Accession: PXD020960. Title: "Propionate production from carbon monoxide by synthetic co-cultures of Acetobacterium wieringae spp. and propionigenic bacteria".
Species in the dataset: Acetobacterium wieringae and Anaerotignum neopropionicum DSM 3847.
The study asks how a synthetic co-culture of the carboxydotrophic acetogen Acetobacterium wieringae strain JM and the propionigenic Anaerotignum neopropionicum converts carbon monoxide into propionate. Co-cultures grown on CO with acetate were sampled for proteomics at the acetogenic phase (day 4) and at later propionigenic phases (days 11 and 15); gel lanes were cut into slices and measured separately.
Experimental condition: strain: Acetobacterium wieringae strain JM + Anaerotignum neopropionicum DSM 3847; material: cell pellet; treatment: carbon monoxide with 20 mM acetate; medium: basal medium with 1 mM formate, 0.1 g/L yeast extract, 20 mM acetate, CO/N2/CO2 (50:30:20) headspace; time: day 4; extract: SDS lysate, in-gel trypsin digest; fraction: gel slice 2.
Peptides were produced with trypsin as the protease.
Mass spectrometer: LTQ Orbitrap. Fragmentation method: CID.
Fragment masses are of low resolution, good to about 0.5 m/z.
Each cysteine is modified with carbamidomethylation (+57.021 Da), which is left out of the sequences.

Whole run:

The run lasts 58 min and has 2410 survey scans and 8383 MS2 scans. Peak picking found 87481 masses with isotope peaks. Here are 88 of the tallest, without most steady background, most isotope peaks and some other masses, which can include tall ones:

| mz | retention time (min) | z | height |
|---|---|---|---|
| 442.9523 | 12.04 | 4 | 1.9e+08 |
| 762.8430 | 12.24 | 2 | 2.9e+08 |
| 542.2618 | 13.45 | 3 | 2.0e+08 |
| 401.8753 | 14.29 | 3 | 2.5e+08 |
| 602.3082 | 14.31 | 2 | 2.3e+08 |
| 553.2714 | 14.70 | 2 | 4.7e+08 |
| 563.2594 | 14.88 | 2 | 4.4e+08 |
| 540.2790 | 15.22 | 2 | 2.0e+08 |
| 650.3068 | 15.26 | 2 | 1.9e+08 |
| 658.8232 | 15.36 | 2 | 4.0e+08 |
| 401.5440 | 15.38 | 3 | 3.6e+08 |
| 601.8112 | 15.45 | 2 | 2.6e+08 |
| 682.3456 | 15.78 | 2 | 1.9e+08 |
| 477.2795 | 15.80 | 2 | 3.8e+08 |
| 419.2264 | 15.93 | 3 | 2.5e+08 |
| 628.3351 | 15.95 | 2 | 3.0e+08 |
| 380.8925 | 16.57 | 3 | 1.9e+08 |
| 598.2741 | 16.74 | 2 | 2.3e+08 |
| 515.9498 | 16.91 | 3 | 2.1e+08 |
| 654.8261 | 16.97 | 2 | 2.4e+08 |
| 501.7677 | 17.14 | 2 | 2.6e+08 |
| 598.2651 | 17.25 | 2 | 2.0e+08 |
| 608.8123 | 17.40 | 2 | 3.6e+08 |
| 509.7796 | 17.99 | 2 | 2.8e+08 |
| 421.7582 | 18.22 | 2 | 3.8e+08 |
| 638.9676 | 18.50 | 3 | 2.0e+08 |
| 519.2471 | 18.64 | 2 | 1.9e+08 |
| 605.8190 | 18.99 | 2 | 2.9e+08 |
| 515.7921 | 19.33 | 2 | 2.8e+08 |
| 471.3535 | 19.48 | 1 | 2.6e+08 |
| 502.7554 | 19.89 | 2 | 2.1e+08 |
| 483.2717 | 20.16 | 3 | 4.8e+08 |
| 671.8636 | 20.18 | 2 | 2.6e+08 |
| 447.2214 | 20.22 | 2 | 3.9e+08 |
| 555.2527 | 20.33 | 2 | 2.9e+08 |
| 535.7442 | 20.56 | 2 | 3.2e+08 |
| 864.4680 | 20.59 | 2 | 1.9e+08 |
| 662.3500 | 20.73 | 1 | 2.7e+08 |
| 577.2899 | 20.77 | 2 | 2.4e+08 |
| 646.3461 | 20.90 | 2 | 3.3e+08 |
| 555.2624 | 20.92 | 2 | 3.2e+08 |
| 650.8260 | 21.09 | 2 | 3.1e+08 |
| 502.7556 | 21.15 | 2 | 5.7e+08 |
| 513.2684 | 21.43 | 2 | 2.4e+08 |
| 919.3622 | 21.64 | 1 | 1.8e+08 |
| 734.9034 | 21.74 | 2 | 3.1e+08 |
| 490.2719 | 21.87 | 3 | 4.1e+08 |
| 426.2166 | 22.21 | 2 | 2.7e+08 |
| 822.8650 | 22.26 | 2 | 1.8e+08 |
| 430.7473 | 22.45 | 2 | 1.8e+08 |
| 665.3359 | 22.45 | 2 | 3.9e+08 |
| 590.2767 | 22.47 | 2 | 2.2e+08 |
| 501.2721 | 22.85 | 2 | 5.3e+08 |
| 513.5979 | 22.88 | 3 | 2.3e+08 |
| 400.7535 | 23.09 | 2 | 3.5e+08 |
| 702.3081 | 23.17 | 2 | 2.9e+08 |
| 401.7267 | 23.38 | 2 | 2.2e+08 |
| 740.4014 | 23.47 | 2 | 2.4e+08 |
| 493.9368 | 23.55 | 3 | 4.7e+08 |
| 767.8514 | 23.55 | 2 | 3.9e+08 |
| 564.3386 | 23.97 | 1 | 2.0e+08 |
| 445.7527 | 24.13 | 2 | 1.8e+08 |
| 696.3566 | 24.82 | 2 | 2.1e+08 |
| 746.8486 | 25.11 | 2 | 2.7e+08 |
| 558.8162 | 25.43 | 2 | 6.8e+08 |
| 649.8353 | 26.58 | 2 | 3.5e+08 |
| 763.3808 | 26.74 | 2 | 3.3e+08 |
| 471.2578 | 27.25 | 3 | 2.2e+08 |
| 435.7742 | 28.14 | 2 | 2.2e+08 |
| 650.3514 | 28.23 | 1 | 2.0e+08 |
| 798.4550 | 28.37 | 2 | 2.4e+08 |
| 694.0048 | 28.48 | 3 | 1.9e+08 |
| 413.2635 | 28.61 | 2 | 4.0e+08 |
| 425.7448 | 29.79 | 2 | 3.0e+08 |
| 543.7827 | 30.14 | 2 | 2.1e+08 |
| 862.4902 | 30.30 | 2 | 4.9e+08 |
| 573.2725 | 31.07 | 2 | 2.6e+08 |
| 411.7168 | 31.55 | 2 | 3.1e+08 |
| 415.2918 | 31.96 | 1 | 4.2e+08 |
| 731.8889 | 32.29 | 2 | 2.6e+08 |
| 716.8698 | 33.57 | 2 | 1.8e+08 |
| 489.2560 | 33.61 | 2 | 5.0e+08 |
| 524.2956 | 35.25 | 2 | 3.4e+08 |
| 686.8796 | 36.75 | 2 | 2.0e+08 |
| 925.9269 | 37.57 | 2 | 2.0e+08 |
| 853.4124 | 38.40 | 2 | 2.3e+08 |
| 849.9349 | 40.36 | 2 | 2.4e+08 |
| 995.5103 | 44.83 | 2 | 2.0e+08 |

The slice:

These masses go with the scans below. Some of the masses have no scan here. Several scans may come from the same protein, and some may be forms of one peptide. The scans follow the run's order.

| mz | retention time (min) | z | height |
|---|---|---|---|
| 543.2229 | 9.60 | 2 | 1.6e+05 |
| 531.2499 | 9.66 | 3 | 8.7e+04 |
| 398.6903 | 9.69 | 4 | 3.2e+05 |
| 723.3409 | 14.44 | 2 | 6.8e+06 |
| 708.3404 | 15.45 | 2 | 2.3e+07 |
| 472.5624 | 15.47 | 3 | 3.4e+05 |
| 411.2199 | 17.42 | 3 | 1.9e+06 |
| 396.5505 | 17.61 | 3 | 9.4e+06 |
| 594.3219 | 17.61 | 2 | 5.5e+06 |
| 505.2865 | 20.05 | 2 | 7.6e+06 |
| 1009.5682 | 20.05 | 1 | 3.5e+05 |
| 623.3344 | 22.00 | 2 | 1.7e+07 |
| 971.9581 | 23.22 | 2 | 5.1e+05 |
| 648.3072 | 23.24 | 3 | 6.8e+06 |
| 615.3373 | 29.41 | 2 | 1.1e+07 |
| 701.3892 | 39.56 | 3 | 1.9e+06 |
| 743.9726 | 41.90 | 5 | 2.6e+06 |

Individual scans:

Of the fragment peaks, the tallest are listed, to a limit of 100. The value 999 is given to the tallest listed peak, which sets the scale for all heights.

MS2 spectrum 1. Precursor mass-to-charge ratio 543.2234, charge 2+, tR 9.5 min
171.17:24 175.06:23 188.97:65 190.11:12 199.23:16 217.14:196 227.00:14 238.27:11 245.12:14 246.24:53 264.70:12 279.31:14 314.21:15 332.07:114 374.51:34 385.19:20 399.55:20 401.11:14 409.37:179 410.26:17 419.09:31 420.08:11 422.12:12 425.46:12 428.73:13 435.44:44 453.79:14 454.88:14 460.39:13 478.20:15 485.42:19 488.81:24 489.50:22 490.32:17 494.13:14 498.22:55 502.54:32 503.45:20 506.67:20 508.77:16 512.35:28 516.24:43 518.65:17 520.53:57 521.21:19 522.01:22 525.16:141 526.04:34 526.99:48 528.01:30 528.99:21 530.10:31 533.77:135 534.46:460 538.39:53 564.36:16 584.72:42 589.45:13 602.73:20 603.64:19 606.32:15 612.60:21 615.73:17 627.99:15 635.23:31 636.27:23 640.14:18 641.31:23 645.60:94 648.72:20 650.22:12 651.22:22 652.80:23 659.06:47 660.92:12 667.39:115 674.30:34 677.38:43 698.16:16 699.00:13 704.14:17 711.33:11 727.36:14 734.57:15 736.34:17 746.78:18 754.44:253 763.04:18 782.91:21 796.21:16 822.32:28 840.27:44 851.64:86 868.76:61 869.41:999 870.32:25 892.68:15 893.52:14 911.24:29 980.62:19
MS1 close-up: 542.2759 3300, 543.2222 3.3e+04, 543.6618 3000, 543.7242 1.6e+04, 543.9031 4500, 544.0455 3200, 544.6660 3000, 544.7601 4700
Interpreted peaks:
175.06: y1
217.14: b2
246.24: y2
332.07: b3
409.37: y3
410.26: y3 iso1
534.46: p-H2O²⁺
538.39: y4
667.39: y5
677.38: b6
754.44: y6
822.32: b7-H2O
840.27: b7
869.41: y7
870.32: y7 iso1
What it could be:
1. SEDSEEYAR [very strong]

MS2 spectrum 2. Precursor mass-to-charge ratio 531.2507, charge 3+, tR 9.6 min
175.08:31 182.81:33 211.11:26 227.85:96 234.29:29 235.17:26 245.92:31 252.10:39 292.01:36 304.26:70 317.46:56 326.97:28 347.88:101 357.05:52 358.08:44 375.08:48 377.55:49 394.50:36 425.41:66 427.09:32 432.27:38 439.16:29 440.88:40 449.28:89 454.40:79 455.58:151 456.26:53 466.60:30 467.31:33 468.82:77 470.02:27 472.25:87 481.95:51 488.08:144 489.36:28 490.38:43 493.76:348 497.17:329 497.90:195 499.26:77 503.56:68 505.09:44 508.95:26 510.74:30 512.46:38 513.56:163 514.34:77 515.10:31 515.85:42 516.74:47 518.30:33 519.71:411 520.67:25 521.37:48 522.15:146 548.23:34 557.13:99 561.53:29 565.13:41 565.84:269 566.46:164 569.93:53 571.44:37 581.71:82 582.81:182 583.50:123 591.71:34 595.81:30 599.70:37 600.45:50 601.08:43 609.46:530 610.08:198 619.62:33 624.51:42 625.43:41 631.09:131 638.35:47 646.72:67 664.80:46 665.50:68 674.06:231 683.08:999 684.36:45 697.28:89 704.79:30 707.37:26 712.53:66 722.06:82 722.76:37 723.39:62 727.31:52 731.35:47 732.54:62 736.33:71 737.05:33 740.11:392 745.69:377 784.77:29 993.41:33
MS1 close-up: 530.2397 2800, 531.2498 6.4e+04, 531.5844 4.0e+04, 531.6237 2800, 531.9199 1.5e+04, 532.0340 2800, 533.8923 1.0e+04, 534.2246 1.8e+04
Interpreted peaks:
227.85: b2 or y2-H2O
245.92: y2
375.08: b3
455.58: y12³⁺
493.76: y13³⁺
497.17: y9²⁺
565.84: y10²⁺
609.46: y11²⁺
683.08: y12²⁺
740.11: y13²⁺
What it could be:
1. LNFSHGSHEEHAAR [very strong]

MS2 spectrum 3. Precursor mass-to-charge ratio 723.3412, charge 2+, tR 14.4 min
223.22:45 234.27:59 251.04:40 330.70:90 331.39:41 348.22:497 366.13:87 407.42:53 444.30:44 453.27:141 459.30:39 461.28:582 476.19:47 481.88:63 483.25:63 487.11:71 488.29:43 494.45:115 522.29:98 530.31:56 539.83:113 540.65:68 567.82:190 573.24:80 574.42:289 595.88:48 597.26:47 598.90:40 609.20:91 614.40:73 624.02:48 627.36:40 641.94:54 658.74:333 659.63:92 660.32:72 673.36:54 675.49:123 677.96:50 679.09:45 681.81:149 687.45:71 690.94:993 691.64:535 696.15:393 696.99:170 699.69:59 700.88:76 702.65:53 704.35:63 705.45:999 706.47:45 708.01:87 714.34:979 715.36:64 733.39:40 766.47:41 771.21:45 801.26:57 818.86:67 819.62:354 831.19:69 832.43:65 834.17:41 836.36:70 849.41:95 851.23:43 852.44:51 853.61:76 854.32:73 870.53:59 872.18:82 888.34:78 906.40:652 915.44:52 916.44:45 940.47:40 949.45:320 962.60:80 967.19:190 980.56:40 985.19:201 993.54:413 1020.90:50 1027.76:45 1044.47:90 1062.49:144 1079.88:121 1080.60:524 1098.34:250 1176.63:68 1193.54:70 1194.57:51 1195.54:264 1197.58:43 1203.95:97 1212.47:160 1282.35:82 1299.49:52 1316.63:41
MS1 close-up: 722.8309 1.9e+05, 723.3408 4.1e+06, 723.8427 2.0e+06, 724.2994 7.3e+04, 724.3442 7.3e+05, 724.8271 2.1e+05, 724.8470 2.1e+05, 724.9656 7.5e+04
Interpreted peaks:
223.22: a2
234.27: y2
251.04: b2
348.22: y3
366.13: b3
444.30: y4-NH3
453.27: b4
461.28: y4
522.29: b5-H2O
574.42: y5
609.20: b6-H2O
627.36: b6
675.49: y6
771.21: b8
819.62: y8
854.32: b9-H2O
872.18: b9
906.40: y9
985.19: b10
993.54: y10
1062.49: y11-H2O
1080.60: y11
1098.34: b11
1195.54: y12 or b12-NH3
1212.47: b12
1299.49: b13
What it could be:
1. YSDSSSSGTIINSK [very strong]

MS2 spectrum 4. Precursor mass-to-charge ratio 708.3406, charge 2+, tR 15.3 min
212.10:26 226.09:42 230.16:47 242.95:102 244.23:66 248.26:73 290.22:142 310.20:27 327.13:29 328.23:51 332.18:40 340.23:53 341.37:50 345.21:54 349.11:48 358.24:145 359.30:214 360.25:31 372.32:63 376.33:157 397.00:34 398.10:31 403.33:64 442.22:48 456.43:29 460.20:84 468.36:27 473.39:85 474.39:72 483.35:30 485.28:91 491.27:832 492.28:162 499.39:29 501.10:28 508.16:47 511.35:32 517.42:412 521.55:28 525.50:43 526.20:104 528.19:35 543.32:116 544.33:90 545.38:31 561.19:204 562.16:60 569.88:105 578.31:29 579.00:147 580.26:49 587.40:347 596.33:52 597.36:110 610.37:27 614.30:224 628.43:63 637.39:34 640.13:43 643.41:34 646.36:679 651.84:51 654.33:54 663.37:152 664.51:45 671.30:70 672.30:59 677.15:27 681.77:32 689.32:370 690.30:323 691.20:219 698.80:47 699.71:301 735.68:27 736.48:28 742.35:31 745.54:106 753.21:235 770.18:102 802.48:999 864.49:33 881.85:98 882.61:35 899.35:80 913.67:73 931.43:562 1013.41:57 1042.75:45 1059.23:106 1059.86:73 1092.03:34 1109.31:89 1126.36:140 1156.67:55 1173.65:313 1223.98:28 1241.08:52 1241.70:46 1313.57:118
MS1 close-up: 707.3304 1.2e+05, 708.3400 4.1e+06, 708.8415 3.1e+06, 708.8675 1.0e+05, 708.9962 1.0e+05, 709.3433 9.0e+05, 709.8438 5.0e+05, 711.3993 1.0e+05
Interpreted peaks:
290.22: y2
340.23: b3-NH3
403.33: y3
468.36: b4-NH3
485.28: b4
499.39: y4-H2O
517.42: y4
587.40: y10²⁺
596.33: b5-H2O
597.36: b5-NH3
614.30: b5
628.43: y5-H2O
646.36: y5
651.84: y11²⁺
654.33: b6-NH3
671.30: b6
699.71: p-H2O²⁺
745.54: y6
802.48: y7
899.35: b8
931.43: y8
1156.67: y10-NH3
1173.65: y10
1241.70: b11
What it could be:
1. IENQEGVENIDR [very strong]

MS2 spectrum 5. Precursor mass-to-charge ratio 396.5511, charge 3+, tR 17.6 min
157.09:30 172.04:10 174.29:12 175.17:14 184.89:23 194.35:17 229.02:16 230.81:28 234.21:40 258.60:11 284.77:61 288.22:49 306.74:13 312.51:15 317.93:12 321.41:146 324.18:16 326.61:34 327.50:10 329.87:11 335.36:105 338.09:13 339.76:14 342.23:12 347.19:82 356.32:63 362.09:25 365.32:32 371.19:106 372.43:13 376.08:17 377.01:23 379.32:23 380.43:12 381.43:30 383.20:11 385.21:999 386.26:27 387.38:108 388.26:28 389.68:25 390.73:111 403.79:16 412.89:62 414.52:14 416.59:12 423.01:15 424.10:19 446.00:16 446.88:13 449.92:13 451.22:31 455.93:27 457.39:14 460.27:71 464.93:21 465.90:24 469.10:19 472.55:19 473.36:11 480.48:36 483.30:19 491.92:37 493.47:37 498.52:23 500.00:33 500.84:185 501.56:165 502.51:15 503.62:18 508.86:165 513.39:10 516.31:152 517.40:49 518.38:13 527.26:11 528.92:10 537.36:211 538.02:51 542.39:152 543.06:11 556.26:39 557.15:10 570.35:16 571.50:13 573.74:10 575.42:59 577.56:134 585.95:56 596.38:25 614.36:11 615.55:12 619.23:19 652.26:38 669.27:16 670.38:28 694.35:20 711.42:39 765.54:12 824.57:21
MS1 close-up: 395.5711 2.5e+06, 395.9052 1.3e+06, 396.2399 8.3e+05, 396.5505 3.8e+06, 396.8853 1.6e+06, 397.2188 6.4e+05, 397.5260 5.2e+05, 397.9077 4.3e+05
Interpreted peaks:
234.21: y2
288.22: y5²⁺
347.19: y3
390.73: p-H2O³⁺
460.27: y4
480.48: y8²⁺
508.86: y9²⁺
537.36: y10²⁺
575.42: y5
What it could be:
1. NGGDRIDIISK [very strong]

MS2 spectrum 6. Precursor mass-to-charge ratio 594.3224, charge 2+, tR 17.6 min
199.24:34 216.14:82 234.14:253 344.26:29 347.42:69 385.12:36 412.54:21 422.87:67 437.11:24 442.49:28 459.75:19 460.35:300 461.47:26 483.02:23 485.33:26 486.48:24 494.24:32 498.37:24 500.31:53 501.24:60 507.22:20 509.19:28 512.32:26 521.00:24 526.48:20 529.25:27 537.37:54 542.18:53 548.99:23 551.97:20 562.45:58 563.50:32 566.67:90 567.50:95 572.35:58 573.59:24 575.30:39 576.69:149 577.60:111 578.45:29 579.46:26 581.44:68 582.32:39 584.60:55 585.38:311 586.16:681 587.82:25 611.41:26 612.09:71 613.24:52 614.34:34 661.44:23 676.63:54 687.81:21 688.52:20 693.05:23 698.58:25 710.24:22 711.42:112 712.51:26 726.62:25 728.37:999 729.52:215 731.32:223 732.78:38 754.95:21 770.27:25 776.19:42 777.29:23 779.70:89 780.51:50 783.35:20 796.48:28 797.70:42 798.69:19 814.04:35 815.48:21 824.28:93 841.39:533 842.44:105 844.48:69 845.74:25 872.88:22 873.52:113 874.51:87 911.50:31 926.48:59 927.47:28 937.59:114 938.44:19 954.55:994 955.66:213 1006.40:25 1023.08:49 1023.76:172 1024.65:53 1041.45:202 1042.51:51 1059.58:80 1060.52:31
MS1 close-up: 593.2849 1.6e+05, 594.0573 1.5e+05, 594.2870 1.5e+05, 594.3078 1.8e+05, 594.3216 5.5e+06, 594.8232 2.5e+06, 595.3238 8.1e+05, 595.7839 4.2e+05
The same neutral mass as scan 5, in a different charge state and at about the same time. The peaks in common include that scan's y2, y4 and y5.
Interpreted peaks:
216.14: y2-H2O
234.14: y2
460.35: y4
461.47: y4 iso1
500.31: b5
575.30: y5
585.38: p-H2O²⁺
586.16: p-NH3²⁺
710.24: b7-H2O
728.37: b7
729.52: b7 iso1
841.39: b8
842.44: b8 iso1
844.48: y7
937.59: b9-NH3
938.44: b9-NH3 iso1
954.55: b9
955.66: b9 iso1
1041.45: b10
1042.51: b10 iso1
What it could be:
1. NGGDRIDIISK [very strong]

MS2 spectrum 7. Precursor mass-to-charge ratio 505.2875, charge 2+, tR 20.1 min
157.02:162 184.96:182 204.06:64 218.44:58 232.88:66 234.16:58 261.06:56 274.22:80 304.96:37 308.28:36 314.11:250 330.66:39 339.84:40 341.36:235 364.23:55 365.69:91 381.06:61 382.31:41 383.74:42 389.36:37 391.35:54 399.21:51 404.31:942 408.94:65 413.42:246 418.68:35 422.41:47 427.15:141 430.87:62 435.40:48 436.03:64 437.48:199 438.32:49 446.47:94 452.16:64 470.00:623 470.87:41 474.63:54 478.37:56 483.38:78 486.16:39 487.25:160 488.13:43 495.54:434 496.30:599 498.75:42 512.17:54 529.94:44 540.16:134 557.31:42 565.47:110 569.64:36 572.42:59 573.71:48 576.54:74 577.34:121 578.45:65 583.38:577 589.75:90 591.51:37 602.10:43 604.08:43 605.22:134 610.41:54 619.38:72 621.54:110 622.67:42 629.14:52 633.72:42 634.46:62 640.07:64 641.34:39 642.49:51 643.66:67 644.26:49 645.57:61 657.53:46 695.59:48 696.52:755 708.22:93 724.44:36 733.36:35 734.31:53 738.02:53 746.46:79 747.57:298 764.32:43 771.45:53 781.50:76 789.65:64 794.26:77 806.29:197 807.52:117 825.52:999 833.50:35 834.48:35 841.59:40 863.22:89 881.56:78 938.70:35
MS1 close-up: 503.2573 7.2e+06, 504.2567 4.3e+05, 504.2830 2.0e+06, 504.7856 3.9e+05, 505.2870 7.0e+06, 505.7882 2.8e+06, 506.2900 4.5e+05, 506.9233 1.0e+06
Interpreted peaks:
157.02: a2
184.96: b2
204.06: y2
314.11: b3
341.36: y3
413.42: y7²⁺
427.15: b4
452.16: y4-H2O
470.00: y4
470.87: y4 iso1
496.30: p-H2O²⁺
540.16: b5
583.38: y5
696.52: y6
806.29: b7
825.52: y7
863.22: b8
What it could be:
1. ALEILEHGK [very strong]

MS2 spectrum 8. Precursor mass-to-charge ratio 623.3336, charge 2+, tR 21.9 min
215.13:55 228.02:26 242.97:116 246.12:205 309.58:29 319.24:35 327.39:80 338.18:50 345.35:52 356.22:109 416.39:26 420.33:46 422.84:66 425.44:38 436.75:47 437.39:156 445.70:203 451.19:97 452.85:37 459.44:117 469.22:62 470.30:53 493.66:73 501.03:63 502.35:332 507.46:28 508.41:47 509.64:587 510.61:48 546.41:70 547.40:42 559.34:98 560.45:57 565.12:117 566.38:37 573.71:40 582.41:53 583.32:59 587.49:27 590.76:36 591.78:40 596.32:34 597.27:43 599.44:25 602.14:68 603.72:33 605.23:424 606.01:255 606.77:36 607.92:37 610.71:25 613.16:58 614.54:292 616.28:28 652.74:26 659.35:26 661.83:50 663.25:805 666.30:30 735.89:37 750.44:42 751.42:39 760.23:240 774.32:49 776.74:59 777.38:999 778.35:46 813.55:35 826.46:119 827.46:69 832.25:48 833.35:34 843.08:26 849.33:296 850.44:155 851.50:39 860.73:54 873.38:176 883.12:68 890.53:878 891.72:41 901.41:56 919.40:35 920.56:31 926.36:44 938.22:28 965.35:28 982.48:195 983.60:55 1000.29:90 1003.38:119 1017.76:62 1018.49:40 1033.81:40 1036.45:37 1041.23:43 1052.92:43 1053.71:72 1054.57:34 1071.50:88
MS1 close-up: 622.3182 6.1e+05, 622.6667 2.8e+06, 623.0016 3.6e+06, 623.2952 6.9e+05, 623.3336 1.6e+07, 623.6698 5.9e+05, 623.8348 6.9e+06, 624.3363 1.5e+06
Interpreted peaks:
215.13: a2
242.97: b2
246.12: y2
338.18: b3-H2O
356.22: b3
445.70: y8²⁺
451.19: b4-H2O
459.44: y4
469.22: b4
502.35: y9²⁺
565.12: b5-H2O
583.32: b5
614.54: p-H2O²⁺
663.25: y6
760.23: y7-NH3
777.38: y7
778.35: y7 iso1
873.38: y8-NH3 or a8
890.53: y8
891.72: y8 iso1
901.41: b8
982.48: b9-H2O
983.60: b9-H2O iso1
1000.29: b9
1003.38: y9
1071.50: b10
What it could be:
1. ELILNGM[Oxidation]NVAR [very strong]

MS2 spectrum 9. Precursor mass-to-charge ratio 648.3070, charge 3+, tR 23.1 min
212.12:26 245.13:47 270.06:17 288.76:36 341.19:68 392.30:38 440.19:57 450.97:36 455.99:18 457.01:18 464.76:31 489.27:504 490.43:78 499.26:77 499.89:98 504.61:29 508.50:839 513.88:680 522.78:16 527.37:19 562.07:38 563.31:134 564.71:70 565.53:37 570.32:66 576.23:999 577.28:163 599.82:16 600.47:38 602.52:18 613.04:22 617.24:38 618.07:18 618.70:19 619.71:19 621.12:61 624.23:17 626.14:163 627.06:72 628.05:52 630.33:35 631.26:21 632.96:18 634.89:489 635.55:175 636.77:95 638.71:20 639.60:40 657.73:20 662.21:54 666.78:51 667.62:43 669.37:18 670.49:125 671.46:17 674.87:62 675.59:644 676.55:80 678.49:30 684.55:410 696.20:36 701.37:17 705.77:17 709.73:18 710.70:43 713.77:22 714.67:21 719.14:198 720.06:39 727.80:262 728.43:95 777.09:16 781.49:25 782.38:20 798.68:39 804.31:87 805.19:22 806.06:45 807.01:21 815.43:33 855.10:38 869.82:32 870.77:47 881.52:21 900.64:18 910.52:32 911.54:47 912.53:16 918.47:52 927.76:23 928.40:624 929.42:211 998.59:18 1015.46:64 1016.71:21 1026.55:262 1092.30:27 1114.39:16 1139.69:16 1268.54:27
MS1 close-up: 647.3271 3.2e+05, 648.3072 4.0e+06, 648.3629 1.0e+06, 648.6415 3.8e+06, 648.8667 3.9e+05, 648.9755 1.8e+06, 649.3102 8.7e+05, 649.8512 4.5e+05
Interpreted peaks:
245.13: y4²⁺
392.30: y3
464.76: b8²⁺
489.27: y4
490.43: y4 iso1
508.50: y9²⁺
576.23: y5
577.28: y5 iso1
626.14: b11-H2O²⁺ or b11-NH3²⁺
634.89: b11²⁺
675.59: b12-H2O²⁺
684.55: b12²⁺
719.14: b13-H2O²⁺ or b13-NH3²⁺
727.80: b13²⁺
804.31: y7
805.19: y7 iso1
815.43: b7
855.10: y15²⁺
918.47: y8
928.40: b8
929.42: b8 iso1
1015.46: y9
1268.54: b11
What it could be:
1. FSISHENLPNEVSPGCR [very strong]

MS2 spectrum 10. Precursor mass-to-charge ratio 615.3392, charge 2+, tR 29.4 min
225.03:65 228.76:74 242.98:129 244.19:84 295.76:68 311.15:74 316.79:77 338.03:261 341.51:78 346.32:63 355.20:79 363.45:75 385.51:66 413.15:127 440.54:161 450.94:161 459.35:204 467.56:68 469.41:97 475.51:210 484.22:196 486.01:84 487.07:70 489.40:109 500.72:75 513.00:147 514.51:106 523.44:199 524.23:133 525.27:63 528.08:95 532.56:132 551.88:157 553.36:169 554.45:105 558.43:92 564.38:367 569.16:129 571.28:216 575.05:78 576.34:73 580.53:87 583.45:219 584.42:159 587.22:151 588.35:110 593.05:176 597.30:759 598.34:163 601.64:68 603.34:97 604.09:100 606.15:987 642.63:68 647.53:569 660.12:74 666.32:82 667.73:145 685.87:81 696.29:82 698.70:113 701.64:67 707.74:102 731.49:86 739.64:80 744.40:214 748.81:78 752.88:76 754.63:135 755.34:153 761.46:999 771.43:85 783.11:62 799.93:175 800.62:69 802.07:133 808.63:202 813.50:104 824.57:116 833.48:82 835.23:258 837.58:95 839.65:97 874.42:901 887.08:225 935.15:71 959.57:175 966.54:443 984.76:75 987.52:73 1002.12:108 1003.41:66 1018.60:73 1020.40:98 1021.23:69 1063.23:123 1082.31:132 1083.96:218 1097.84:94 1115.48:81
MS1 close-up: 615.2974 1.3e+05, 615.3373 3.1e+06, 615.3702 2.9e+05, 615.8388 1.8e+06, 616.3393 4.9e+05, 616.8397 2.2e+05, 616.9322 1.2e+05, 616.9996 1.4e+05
Against scan 8, this peptide measures about 15.99 Da lighter. Shared peaks include that scan's b4, b5 and y4. Moved by the same mass: scan 8's y6 to 647.53, y7 to 761.46, y8 to 874.42, y9 to 987.52.
Interpreted peaks:
295.76: y5²⁺
459.35: y4
469.41: b4
583.45: b5
606.15: p-H2O²⁺
647.53: y6
744.40: y7-NH3
761.46: y7
771.43: b7
874.42: y8
966.54: b9-H2O
987.52: y9
What it could be:
1. ELILNGMNVAR [very strong]

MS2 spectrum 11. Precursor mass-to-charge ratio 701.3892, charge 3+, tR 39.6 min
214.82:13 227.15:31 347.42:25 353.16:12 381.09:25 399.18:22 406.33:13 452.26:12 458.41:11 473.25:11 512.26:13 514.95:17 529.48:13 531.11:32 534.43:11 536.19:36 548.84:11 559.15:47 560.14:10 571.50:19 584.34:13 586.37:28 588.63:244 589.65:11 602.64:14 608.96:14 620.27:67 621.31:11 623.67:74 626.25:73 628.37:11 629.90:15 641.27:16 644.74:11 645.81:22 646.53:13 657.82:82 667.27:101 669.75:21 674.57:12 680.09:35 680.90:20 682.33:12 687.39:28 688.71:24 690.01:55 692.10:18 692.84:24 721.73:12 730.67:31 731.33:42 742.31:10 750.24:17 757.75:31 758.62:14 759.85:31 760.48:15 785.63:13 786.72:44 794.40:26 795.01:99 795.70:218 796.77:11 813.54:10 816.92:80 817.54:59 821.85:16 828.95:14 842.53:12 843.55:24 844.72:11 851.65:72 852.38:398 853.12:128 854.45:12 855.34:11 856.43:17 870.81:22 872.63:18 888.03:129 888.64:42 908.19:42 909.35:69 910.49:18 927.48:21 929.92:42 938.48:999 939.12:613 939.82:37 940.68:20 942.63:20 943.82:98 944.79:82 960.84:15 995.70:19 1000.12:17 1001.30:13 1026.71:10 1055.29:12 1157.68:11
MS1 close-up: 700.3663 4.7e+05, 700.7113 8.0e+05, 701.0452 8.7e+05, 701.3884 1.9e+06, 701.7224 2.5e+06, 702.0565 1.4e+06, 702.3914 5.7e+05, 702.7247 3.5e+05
Interpreted peaks:
227.15: b2
399.18: b4
588.63: y10²⁺
645.81: y11²⁺
657.82: y18-H2O³⁺
759.85: y13²⁺
794.40: b8-H2O
816.92: y14²⁺
852.38: y15²⁺
888.03: y16²⁺
927.48: b9
938.48: y17²⁺
What it could be:
1. LITAANLDDFREGDILVVK [very strong]

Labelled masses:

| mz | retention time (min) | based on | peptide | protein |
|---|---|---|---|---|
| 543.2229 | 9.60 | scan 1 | SEDSEEYAR | pyk |
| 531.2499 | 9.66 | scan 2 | LNFSHGSHEEHAAR | pyk |
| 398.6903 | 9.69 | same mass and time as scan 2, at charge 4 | LNFSHGSHEEHAAR | pyk |
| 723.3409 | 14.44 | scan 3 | YSDSSSSGTIINSK | Ig domain-containing protein (A0A5D0WQ49) |
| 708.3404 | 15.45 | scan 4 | IENQEGVENIDR | pyk |
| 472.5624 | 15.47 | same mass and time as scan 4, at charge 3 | IENQEGVENIDR | pyk |
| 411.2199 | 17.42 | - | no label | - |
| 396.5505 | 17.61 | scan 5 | NGGDRIDIISK | pyk |
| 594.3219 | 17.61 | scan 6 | NGGDRIDIISK | pyk |
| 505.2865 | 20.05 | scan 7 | ALEILEHGK | pyk |
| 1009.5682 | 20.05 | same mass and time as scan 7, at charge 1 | ALEILEHGK | pyk |
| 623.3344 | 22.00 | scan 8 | ELILNGM[Oxidation]NVAR | pyk |
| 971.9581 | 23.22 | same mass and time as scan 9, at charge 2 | FSISHENLPNEVSPGCR | pyk |
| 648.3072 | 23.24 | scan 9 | FSISHENLPNEVSPGCR | pyk |
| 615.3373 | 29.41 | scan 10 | ELILNGMNVAR | pyk |
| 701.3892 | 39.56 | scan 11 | LITAANLDDFREGDILVVK | pyk |
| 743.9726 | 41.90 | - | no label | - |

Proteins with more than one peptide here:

- Scans 1, 2, 4, 5, 6, 7, 8, 9, 10 and 11: 8 peptides of Pyruvate kinase (pyk, A0A5D0WHD3). These scans cover residues 22-46, 104-120, 208-230, 333-341, 490-508 and 553-561 of its 580 residues.